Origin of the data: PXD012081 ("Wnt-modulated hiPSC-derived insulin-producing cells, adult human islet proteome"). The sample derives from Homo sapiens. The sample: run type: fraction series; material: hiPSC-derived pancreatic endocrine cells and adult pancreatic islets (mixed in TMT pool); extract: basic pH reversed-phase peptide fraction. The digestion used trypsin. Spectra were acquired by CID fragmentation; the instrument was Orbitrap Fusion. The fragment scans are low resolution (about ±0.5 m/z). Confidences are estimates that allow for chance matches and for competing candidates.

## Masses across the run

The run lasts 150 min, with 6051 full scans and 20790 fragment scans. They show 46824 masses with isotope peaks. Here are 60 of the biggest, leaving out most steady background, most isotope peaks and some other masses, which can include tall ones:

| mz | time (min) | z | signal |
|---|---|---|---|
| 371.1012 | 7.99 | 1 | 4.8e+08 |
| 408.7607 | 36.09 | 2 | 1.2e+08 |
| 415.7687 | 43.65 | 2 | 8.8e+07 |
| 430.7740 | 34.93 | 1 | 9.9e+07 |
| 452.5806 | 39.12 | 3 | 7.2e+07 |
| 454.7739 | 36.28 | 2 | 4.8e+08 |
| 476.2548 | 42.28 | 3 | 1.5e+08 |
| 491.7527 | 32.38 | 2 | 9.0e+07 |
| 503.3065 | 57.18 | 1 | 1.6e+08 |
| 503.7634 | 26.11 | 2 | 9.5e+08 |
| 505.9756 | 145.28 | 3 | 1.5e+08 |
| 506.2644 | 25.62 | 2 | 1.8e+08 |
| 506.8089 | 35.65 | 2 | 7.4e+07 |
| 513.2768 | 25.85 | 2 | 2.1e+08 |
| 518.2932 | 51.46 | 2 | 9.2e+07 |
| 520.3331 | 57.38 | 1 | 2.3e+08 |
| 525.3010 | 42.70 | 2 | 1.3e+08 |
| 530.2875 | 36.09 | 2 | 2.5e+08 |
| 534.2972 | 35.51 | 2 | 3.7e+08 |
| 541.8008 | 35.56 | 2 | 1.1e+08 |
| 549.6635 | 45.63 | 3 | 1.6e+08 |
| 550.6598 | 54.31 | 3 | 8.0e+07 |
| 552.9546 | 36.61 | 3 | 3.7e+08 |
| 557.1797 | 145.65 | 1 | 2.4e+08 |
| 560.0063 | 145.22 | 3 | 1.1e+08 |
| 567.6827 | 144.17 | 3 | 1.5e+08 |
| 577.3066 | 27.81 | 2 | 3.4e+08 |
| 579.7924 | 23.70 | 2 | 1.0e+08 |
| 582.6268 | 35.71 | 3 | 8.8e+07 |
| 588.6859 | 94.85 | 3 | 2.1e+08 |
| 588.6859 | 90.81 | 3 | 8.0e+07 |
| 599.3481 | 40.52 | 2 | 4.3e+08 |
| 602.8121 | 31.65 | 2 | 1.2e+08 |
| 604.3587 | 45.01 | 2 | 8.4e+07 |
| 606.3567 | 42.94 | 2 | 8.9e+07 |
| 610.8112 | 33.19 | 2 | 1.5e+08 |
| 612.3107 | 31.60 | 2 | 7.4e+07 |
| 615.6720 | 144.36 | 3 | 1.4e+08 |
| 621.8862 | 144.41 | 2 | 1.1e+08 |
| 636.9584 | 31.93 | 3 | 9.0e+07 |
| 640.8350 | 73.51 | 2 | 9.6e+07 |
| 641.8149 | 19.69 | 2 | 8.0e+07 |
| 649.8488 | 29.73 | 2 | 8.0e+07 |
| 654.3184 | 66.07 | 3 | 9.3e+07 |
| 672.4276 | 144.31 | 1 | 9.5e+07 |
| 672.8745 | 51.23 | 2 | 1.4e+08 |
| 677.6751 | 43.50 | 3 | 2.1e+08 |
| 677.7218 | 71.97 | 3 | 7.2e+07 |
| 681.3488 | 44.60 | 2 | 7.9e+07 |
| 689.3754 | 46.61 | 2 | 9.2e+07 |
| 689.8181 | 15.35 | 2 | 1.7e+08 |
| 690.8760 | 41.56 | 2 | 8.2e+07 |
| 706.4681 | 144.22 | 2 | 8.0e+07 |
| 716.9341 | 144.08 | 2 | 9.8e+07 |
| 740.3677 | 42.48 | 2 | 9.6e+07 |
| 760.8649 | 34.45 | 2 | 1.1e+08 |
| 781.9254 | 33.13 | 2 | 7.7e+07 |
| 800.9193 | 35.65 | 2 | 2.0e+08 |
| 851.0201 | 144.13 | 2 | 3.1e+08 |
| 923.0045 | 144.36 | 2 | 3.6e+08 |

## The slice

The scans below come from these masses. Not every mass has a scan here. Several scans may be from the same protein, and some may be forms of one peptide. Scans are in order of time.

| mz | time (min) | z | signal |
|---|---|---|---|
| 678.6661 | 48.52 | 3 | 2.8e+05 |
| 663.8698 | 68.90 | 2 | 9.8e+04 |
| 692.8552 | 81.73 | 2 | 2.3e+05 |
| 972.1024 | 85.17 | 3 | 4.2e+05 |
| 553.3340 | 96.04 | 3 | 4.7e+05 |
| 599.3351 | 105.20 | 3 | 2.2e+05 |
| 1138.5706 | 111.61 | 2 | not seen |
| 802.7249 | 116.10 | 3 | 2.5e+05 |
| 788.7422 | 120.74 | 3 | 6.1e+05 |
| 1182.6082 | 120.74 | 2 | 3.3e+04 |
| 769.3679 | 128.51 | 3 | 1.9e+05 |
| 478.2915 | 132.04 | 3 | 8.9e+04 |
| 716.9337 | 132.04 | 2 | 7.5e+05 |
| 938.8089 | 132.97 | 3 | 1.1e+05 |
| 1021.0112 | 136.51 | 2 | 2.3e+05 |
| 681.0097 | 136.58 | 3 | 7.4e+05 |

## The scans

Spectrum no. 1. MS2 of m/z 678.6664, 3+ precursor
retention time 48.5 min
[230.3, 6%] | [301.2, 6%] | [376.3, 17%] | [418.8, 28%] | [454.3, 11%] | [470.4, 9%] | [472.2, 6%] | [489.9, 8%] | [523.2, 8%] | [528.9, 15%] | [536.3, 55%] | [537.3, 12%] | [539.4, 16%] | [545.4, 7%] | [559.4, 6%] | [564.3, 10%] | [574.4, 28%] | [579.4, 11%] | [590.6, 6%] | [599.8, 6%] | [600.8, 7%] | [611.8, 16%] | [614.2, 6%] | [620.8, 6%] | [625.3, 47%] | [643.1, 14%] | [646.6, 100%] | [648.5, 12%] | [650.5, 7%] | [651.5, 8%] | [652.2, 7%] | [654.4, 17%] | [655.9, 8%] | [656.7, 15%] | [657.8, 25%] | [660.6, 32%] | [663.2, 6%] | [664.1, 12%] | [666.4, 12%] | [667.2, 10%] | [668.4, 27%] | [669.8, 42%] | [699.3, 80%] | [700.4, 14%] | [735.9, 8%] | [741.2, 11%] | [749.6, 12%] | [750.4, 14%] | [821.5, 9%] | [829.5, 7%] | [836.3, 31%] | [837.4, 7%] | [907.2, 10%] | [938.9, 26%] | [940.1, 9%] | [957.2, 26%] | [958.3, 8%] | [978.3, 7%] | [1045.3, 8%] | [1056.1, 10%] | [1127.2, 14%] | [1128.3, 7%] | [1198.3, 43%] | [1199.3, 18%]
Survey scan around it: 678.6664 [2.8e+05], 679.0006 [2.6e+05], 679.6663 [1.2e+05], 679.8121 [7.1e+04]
Annotation: 699.3 is y3; 536.3 is y2; 1198.3 is b9; 836.3 is y4; 418.8 is y4^2; 668.4 is b10^2; 957.2 is b6; 1199.3 is b9+i; 654.4 is b3; 376.3 is y1; 539.4 is y7^2; 528.9 is b7^2; 700.4 is y3+i; 537.3 is y2+i; 749.6 is b11^2; 454.3 is y5^2; 741.2 is b4 or y11^2; 907.2 is y5; 564.3 is b8^2; 821.5 is y12^2; 470.4 is b6-H2O^2; 489.9 is y6^2; 958.3 is b6+i; 837.4 is y4+i; 978.3 is y6; 599.8 is b9^2; 590.6 is b9-H2O^2
Putative IDs:
* [TMT6plex]-YC[Carbamidomethyl]TSSEVAAHYC[Carbamidomethyl]K[TMT6plex] | very high, 99%

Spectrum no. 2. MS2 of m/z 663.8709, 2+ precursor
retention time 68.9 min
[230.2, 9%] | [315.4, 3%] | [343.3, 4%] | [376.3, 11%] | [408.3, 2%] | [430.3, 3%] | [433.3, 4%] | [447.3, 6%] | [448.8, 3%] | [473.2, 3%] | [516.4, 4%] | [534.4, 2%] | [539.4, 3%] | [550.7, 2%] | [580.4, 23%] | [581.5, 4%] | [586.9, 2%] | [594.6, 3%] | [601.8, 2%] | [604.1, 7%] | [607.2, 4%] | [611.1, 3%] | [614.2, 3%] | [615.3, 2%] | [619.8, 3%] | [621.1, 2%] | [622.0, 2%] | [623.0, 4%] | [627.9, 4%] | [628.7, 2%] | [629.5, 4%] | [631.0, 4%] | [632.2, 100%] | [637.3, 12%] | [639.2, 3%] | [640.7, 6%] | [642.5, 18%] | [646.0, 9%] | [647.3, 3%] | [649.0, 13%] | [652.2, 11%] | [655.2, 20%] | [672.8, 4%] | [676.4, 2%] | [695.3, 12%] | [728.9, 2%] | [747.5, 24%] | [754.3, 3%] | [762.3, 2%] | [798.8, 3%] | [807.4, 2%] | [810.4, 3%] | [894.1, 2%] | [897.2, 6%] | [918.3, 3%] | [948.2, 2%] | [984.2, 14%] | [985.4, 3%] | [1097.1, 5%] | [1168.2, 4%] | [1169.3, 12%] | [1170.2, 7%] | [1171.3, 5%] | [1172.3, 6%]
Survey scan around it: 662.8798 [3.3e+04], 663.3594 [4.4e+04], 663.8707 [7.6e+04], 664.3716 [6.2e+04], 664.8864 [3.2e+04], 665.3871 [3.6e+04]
Annotation: 632.2 is b4; 747.5 is b5; 580.4 is y3; 984.2 is y7; 695.3 is y4; 376.3 is y1; 581.5 is y3+i; 343.3 is b1; 433.3 is y2; 430.3 is b2; 810.4 is y5; 985.4 is y7+i
Putative IDs:
* [TMT6plex]-ISSDDFGK[TMT6plex] | very high, 99%

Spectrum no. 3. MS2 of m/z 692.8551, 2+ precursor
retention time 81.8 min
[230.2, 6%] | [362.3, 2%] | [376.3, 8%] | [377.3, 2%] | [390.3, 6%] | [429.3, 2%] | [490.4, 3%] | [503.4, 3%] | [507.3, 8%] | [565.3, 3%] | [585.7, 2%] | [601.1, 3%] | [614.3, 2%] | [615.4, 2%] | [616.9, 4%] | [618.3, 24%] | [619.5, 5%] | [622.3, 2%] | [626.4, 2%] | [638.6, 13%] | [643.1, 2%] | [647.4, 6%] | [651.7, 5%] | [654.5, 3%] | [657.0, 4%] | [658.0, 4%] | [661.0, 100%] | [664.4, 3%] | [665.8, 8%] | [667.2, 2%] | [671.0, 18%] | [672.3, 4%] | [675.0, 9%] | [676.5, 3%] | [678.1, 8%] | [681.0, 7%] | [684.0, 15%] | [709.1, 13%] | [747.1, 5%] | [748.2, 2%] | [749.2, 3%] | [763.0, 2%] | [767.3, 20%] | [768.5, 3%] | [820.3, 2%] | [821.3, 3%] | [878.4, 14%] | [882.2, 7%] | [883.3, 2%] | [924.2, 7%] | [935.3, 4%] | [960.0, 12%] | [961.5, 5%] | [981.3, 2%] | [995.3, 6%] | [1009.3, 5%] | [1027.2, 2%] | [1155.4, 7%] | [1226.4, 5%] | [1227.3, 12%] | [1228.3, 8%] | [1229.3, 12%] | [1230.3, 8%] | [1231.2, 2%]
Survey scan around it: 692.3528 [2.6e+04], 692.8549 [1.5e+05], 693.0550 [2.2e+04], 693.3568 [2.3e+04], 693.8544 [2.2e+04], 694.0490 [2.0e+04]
Annotation: 618.3 is b3; 767.3 is y4; 684.0 is prec-H2O^2; 878.4 is b5; 638.6 is y3; 507.3 is y2; 376.3 is y1; 390.3 is b1; 619.5 is b3+i; 503.4 is b2; 490.4 is y2-NH3; 768.5 is y4+i; 377.3 is y1+i; 362.3 is a1
Putative IDs:
* [TMT6plex]-C[Carbamidomethyl]LDEMMK[TMT6plex] | very high, 99%

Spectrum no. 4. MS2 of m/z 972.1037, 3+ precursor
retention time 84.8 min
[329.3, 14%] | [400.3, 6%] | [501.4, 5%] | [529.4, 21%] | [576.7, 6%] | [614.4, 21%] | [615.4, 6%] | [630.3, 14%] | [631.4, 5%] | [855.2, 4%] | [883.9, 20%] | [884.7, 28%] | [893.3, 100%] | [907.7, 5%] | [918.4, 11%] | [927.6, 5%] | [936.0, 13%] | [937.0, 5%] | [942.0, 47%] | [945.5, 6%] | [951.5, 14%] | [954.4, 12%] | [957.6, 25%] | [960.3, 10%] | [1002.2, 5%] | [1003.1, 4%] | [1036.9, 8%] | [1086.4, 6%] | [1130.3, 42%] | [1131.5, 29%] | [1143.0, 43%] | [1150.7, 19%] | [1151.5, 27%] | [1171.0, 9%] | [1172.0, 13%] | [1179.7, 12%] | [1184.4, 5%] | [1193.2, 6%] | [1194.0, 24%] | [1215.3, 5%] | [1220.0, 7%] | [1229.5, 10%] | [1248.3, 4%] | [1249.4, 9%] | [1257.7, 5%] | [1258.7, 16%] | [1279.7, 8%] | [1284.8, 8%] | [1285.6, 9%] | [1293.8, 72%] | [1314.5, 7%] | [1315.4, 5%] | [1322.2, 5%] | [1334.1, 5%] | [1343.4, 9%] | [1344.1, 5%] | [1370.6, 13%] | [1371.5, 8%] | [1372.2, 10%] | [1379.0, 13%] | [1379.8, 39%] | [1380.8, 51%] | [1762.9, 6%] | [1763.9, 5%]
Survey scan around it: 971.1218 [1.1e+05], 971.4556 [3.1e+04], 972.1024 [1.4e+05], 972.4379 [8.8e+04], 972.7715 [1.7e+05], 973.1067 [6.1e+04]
Annotation: none
Putative IDs: none found

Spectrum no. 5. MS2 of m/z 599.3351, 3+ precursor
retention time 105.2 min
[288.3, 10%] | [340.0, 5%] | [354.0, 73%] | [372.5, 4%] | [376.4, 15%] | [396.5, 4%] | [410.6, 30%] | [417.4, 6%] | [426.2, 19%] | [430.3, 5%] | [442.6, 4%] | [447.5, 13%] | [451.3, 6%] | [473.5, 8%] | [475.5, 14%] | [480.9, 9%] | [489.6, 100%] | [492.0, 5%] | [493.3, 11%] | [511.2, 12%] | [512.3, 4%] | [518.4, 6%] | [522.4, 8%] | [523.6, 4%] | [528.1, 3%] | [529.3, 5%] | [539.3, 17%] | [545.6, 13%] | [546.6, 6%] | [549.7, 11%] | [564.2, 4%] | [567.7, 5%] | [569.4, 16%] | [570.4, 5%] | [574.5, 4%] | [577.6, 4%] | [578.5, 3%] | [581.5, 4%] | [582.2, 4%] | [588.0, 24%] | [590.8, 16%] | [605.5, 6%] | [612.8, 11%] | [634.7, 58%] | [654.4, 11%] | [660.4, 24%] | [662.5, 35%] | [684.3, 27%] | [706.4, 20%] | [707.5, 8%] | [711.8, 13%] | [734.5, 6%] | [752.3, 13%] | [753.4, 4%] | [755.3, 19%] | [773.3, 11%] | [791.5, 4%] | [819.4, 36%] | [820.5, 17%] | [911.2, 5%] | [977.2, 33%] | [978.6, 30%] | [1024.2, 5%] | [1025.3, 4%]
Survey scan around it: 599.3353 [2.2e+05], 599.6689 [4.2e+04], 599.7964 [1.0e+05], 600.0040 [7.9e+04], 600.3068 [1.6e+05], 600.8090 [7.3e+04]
Annotation: 489.6 is y8^2; 354.0 is b4^2; 819.4 is b5; 706.4 is b4; 755.3 is b11^2; 820.5 is b5+i; 569.4 is b3; 752.3 is y6; 545.6 is y9^2; 707.5 is b4+i; 570.4 is b3+i; 753.4 is y6+i
Putative IDs:
* [TMT6plex]-IPEHIPQYTAELR | very high, 98%

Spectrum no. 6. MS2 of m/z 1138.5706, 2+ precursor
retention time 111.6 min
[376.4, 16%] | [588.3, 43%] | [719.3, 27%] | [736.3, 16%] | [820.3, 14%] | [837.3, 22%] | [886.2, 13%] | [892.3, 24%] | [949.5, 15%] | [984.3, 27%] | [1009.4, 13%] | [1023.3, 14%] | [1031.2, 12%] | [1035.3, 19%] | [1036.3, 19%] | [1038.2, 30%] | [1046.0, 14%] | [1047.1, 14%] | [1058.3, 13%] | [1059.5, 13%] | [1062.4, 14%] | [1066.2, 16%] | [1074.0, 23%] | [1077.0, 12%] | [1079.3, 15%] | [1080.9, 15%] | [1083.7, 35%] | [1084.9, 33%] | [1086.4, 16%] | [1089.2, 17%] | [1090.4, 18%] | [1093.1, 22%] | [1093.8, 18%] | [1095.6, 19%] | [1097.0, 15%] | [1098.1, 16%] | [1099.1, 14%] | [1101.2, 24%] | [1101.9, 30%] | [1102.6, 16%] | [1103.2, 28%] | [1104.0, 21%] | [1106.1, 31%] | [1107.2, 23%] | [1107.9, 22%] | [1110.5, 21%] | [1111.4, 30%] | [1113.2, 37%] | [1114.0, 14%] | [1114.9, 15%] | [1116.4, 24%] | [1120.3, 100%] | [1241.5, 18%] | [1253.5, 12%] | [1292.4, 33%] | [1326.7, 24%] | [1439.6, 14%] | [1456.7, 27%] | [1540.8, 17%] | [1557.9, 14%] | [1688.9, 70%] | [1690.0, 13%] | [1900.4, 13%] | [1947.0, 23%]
Annotation: 1688.9 is y12; 588.3 is b4; 1113.2 is y7; 1292.4 is b10; 984.3 is y6; 719.3 is b5; 1456.7 is y10; 837.3 is y5; 1035.3 is b8; 1241.5 is y8; 736.3 is y4; 376.4 is y1; 1557.9 is y11; 1439.6 is b11; 820.3 is b6; 1690.0 is y12+i
Putative IDs:
* [TMT6plex]-VGSDMTSQQEFTSC[Carbamidomethyl]LK[TMT6plex] | very high, 99%

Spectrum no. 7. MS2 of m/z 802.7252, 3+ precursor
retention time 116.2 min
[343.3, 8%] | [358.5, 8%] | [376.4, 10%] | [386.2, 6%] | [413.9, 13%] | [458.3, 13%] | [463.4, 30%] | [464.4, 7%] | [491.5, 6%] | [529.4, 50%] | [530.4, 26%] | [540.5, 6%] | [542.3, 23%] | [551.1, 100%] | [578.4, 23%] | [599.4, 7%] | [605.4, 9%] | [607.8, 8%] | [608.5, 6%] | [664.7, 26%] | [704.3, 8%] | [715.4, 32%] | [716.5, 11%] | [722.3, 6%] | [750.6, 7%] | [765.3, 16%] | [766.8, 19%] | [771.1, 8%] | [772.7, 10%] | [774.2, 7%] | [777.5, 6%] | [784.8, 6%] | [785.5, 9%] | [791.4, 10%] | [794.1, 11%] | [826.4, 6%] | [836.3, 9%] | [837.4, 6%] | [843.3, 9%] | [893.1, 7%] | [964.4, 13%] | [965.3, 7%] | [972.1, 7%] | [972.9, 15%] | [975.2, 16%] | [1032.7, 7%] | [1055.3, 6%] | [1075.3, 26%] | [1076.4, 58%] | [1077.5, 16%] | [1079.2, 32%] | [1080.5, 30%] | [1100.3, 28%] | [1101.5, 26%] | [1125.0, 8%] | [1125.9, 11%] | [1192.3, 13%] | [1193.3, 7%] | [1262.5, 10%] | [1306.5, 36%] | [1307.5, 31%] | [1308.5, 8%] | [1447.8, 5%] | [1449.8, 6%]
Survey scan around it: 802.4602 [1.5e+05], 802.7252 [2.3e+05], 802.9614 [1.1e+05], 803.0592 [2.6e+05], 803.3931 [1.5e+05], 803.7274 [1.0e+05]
Annotation: 551.1 is y7^2; 1306.5 is b9; 1079.2 is b7; 715.4 is y4; 1307.5 is b9+i; 463.4 is y2; 1100.3 is y7; 664.7 is y9^2; 578.4 is y3; 765.3 is b4; 975.2 is y14^2; 972.9 is b14^2; 458.3 is b2; 1192.3 is b8; 964.4 is b6; 716.5 is y4+i; 376.4 is y1; 836.3 is b5; 605.4 is b3; 843.3 is y5; 607.8 is y8^2; 343.3 is b1; 1193.3 is b8+i; 1032.7 is y15^2; 464.4 is y2+i; 965.3 is b6+i; 722.3 is y10^2; 826.4 is y5-NH3
Putative IDs:
* [TMT6plex]-LDFC[Carbamidomethyl]AQDLNPC[Carbamidomethyl]QHDSK[TMT6plex] | very high, 99%

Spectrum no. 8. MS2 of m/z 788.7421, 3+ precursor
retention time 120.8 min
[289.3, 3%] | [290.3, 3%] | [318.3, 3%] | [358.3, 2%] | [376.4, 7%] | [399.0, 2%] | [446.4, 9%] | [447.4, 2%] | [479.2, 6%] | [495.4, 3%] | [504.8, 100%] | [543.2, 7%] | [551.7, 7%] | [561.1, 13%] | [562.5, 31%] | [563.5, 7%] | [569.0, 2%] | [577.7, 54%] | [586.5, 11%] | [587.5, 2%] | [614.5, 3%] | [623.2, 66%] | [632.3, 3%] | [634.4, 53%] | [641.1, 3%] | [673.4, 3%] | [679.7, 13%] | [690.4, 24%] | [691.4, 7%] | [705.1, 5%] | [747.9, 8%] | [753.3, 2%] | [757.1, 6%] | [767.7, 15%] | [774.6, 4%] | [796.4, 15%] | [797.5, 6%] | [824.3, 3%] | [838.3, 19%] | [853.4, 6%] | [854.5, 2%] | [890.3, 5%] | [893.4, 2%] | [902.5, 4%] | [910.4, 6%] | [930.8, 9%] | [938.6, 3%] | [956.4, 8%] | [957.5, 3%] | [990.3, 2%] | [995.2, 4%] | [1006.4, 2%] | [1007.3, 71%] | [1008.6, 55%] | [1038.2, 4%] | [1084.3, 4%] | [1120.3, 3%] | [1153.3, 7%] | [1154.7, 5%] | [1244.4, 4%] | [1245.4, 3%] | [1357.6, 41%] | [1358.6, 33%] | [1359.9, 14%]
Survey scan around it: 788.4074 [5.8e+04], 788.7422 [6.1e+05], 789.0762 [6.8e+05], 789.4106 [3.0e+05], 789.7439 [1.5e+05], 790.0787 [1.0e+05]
Annotation: 1007.3 is y7; 623.2 is b8^2; 1357.6 is b9; 1358.6 is b9+i; 562.5 is y3; 690.4 is y4; 838.3 is b12^2; 796.4 is b5; 679.7 is b9^2; 561.1 is y8^2; 586.5 is b3; 930.8 is b14^2; 956.4 is b6; 691.4 is y4+i; 563.5 is y3+i; 853.4 is y5; 797.5 is b5+i; 910.4 is y6; 705.1 is y10^2; 957.5 is b6+i; 673.4 is y4-NH3; 641.1 is y9^2; 587.5 is b3+i; 854.5 is y5+i; 358.3 is y1-H2O
Putative IDs:
* [TMT6plex]-INEPIC[Carbamidomethyl]QC[Carbamidomethyl]LPGYQGEK[TMT6plex] | very high, 99%

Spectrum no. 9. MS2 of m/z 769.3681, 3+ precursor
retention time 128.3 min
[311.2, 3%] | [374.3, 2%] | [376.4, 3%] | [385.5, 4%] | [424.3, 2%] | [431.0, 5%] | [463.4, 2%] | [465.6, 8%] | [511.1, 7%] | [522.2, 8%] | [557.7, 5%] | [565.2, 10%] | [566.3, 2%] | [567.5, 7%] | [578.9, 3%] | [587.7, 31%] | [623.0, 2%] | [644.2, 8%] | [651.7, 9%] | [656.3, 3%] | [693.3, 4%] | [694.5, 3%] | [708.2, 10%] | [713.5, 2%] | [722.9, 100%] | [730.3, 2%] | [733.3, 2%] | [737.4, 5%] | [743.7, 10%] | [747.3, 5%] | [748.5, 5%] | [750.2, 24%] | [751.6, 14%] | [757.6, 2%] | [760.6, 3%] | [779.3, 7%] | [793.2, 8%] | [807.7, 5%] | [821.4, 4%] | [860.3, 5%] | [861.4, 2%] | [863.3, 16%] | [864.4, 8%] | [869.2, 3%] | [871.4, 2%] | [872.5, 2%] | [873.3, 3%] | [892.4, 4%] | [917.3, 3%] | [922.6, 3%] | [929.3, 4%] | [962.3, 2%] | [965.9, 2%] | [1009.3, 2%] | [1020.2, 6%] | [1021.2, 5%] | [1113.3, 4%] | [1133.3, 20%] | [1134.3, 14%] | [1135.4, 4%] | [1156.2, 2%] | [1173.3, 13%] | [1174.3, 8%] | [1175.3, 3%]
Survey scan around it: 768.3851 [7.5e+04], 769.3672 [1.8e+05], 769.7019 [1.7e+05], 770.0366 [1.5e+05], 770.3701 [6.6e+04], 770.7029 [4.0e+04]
Annotation: 587.7 is y10^2; 750.2 is y6; 1133.3 is b8; 863.3 is y7; 1134.3 is b8+i; 1173.3 is y10; 565.2 is y4; 644.2 is y11^2; 864.4 is y7+i; 1174.3 is y10+i; 747.3 is b5; 693.3 is y5; 566.3 is y4+i; 962.3 is y8
Putative IDs:
* [TMT6plex]-ATGQC[Carbamidomethyl]LC[Carbamidomethyl]LPNVIGQN[Deamidated]C[Carbamidomethyl]DR | high, 95%

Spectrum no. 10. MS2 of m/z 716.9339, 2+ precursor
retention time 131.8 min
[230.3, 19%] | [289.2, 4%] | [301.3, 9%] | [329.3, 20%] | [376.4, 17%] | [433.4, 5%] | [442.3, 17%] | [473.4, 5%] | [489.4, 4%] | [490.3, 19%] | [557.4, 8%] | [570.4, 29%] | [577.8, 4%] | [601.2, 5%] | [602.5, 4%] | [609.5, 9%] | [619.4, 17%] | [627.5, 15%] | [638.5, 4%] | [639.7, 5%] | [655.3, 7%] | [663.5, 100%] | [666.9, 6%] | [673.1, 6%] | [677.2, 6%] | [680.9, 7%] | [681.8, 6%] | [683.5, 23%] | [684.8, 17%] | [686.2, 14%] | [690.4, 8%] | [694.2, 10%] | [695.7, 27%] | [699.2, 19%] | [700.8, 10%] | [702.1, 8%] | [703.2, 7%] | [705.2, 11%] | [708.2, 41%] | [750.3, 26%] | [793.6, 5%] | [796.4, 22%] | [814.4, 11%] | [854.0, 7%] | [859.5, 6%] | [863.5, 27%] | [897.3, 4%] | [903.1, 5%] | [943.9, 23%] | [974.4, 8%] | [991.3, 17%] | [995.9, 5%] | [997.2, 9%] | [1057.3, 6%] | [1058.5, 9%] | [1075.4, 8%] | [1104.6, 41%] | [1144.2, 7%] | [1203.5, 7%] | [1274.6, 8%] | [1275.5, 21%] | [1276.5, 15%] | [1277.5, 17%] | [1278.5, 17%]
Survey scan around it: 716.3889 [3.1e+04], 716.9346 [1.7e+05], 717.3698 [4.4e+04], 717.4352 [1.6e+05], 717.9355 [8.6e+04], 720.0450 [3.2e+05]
Annotation: 1104.6 is y7; 708.2 is prec-H2O^2; 570.4 is b3; 863.5 is y5; 750.3 is y4; 683.5 is b4; 796.4 is b5-H2O; 329.3 is b1; 490.3 is y2; 442.3 is b2; 376.4 is y1; 619.4 is y3; 814.4 is b5; 301.3 is a1; 601.2 is y3-H2O; 473.4 is y2-NH3
Putative IDs:
* [TMT6plex]-VLQLMENK[TMT6plex] | very high, 99%

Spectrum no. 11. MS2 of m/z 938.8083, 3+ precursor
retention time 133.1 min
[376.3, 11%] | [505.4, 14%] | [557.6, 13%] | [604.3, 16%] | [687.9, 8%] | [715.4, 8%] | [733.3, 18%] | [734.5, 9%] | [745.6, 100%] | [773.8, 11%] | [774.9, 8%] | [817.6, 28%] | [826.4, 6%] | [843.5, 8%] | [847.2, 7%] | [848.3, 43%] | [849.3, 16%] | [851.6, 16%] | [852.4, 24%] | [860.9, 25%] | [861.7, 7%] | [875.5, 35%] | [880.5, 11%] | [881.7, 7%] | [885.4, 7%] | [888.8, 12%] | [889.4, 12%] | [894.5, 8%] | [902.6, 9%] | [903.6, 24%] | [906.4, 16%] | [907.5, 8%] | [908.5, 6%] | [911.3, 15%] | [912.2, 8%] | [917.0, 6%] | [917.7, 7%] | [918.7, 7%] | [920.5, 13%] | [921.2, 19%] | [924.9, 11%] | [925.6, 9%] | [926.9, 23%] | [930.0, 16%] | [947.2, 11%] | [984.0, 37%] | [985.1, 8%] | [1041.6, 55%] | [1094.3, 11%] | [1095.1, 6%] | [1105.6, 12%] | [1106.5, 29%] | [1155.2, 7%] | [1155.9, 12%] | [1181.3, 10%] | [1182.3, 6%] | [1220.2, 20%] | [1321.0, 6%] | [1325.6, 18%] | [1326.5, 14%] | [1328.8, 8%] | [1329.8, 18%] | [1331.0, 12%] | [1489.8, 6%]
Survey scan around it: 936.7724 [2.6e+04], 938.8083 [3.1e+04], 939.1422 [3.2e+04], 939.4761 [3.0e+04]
Annotation: 745.6 is b8^2; 1041.6 is b14^2; 848.3 is y5; 984.0 is b13^2; 817.6 is b10^2; 860.9 is b11^2; 852.4 is b11-NH3^2 or b11-H2O^2; 1220.2 is b17^2; 733.3 is y4; 1325.6 is y10; 851.6 is y13^2; 604.3 is y3; 849.3 is y5+i; 1326.5 is y10+i; 505.4 is y2; 1155.9 is b16^2; 376.3 is y1; 773.8 is b9^2; 925.6 is b12-H2O^2; 734.5 is y4+i; 687.9 is b7^2; 715.4 is y4-H2O; 1489.8 is b8
Putative IDs:
* [TMT6plex]-K[TMT6plex]YSFEC[Carbamidomethyl]TDGSSFVDEVEK[TMT6plex] | very high, 99%

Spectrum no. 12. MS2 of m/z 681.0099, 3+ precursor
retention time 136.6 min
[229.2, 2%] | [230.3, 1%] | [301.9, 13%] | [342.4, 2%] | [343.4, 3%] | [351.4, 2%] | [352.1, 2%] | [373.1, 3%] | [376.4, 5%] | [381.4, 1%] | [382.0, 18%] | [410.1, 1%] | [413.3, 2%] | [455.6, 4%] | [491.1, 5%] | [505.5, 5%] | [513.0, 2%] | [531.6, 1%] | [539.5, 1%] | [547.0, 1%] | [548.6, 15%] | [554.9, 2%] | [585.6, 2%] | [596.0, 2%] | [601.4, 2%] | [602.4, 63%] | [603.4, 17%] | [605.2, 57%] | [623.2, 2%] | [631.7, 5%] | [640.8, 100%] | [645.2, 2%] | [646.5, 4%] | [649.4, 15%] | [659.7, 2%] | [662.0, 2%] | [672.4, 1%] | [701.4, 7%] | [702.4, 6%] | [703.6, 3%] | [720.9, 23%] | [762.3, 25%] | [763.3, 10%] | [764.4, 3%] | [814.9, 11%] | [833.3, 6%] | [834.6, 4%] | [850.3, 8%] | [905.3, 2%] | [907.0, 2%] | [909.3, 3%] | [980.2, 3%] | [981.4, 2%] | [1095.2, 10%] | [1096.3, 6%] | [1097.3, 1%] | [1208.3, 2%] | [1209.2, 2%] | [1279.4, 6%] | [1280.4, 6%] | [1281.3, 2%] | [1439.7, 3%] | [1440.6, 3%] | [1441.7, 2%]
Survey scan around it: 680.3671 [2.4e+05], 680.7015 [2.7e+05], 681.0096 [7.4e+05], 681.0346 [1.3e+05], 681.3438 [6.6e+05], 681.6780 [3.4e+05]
Annotation: 602.4 is y3; 605.2 is b9^2; 762.3 is y4 or b5; 382.0 is y4^2 or b5^2; 603.4 is y3+i; 548.6 is b8^2; 301.9 is y3^2 or b4^2; 1095.2 is b8; 850.3 is y13^2; 1096.3 is b8+i; 343.4 is b1; 909.3 is b6
Putative IDs:
* [TMT6plex]-LSGDC[Carbamidomethyl]FADLAC[Carbamidomethyl]PEK[TMT6plex] | very high, 99%

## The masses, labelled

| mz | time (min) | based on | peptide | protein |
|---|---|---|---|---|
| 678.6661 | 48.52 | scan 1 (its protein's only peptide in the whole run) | [TMT6plex]-YC[Carbamidomethyl]TSSEVAAHYC[Carbamidomethyl]K[TMT6plex] | ABCA3 (rests on one peptide) |
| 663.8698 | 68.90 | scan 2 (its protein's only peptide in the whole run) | [TMT6plex]-ISSDDFGK[TMT6plex] | AP4E1 (rests on one peptide) |
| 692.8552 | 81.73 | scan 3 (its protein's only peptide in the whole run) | [TMT6plex]-C[Carbamidomethyl]LDEMMK[TMT6plex] | RASA2 (rests on one peptide) |
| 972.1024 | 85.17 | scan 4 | unassigned | - |
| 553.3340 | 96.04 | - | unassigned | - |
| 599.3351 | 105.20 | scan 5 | [TMT6plex]-IPEHIPQYTAELR | SLIT2 |
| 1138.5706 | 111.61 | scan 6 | [TMT6plex]-VGSDMTSQQEFTSC[Carbamidomethyl]LK[TMT6plex] | PEX19 |
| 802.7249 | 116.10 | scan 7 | [TMT6plex]-LDFC[Carbamidomethyl]AQDLNPC[Carbamidomethyl]QHDSK[TMT6plex] | SLIT2 |
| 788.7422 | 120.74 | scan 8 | [TMT6plex]-INEPIC[Carbamidomethyl]QC[Carbamidomethyl]LPGYQGEK[TMT6plex] | SLIT2 |
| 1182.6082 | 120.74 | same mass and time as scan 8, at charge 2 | [TMT6plex]-INEPIC[Carbamidomethyl]QC[Carbamidomethyl]LPGYQGEK[TMT6plex] | SLIT2 |
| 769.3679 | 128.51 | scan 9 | [TMT6plex]-ATGQC[Carbamidomethyl]LC[Carbamidomethyl]LPNVIGQN[Deamidated]C[Carbamidomethyl]DR | LAMB1 |
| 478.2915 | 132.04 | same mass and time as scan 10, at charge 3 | [TMT6plex]-VLQLMENK[TMT6plex] | SLIT2 |
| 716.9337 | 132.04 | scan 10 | [TMT6plex]-VLQLMENK[TMT6plex] | SLIT2 |
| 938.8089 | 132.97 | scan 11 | [TMT6plex]-K[TMT6plex]YSFEC[Carbamidomethyl]TDGSSFVDEVEK[TMT6plex] | SLIT2 |
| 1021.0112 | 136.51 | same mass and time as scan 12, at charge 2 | [TMT6plex]-LSGDC[Carbamidomethyl]FADLAC[Carbamidomethyl]PEK[TMT6plex] | SLIT2 |
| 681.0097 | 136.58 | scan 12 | [TMT6plex]-LSGDC[Carbamidomethyl]FADLAC[Carbamidomethyl]PEK[TMT6plex] | SLIT2 |

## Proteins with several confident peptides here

- Scans 5, 7, 8, 10, 11 and 12: 6 peptides of Slit homolog 2 protein (SLIT2, O94813). These scans cover residues 83-90, 496-509, 527-539, 1037-1052, 1140-1155 and 1501-1518 of its 1529 residues.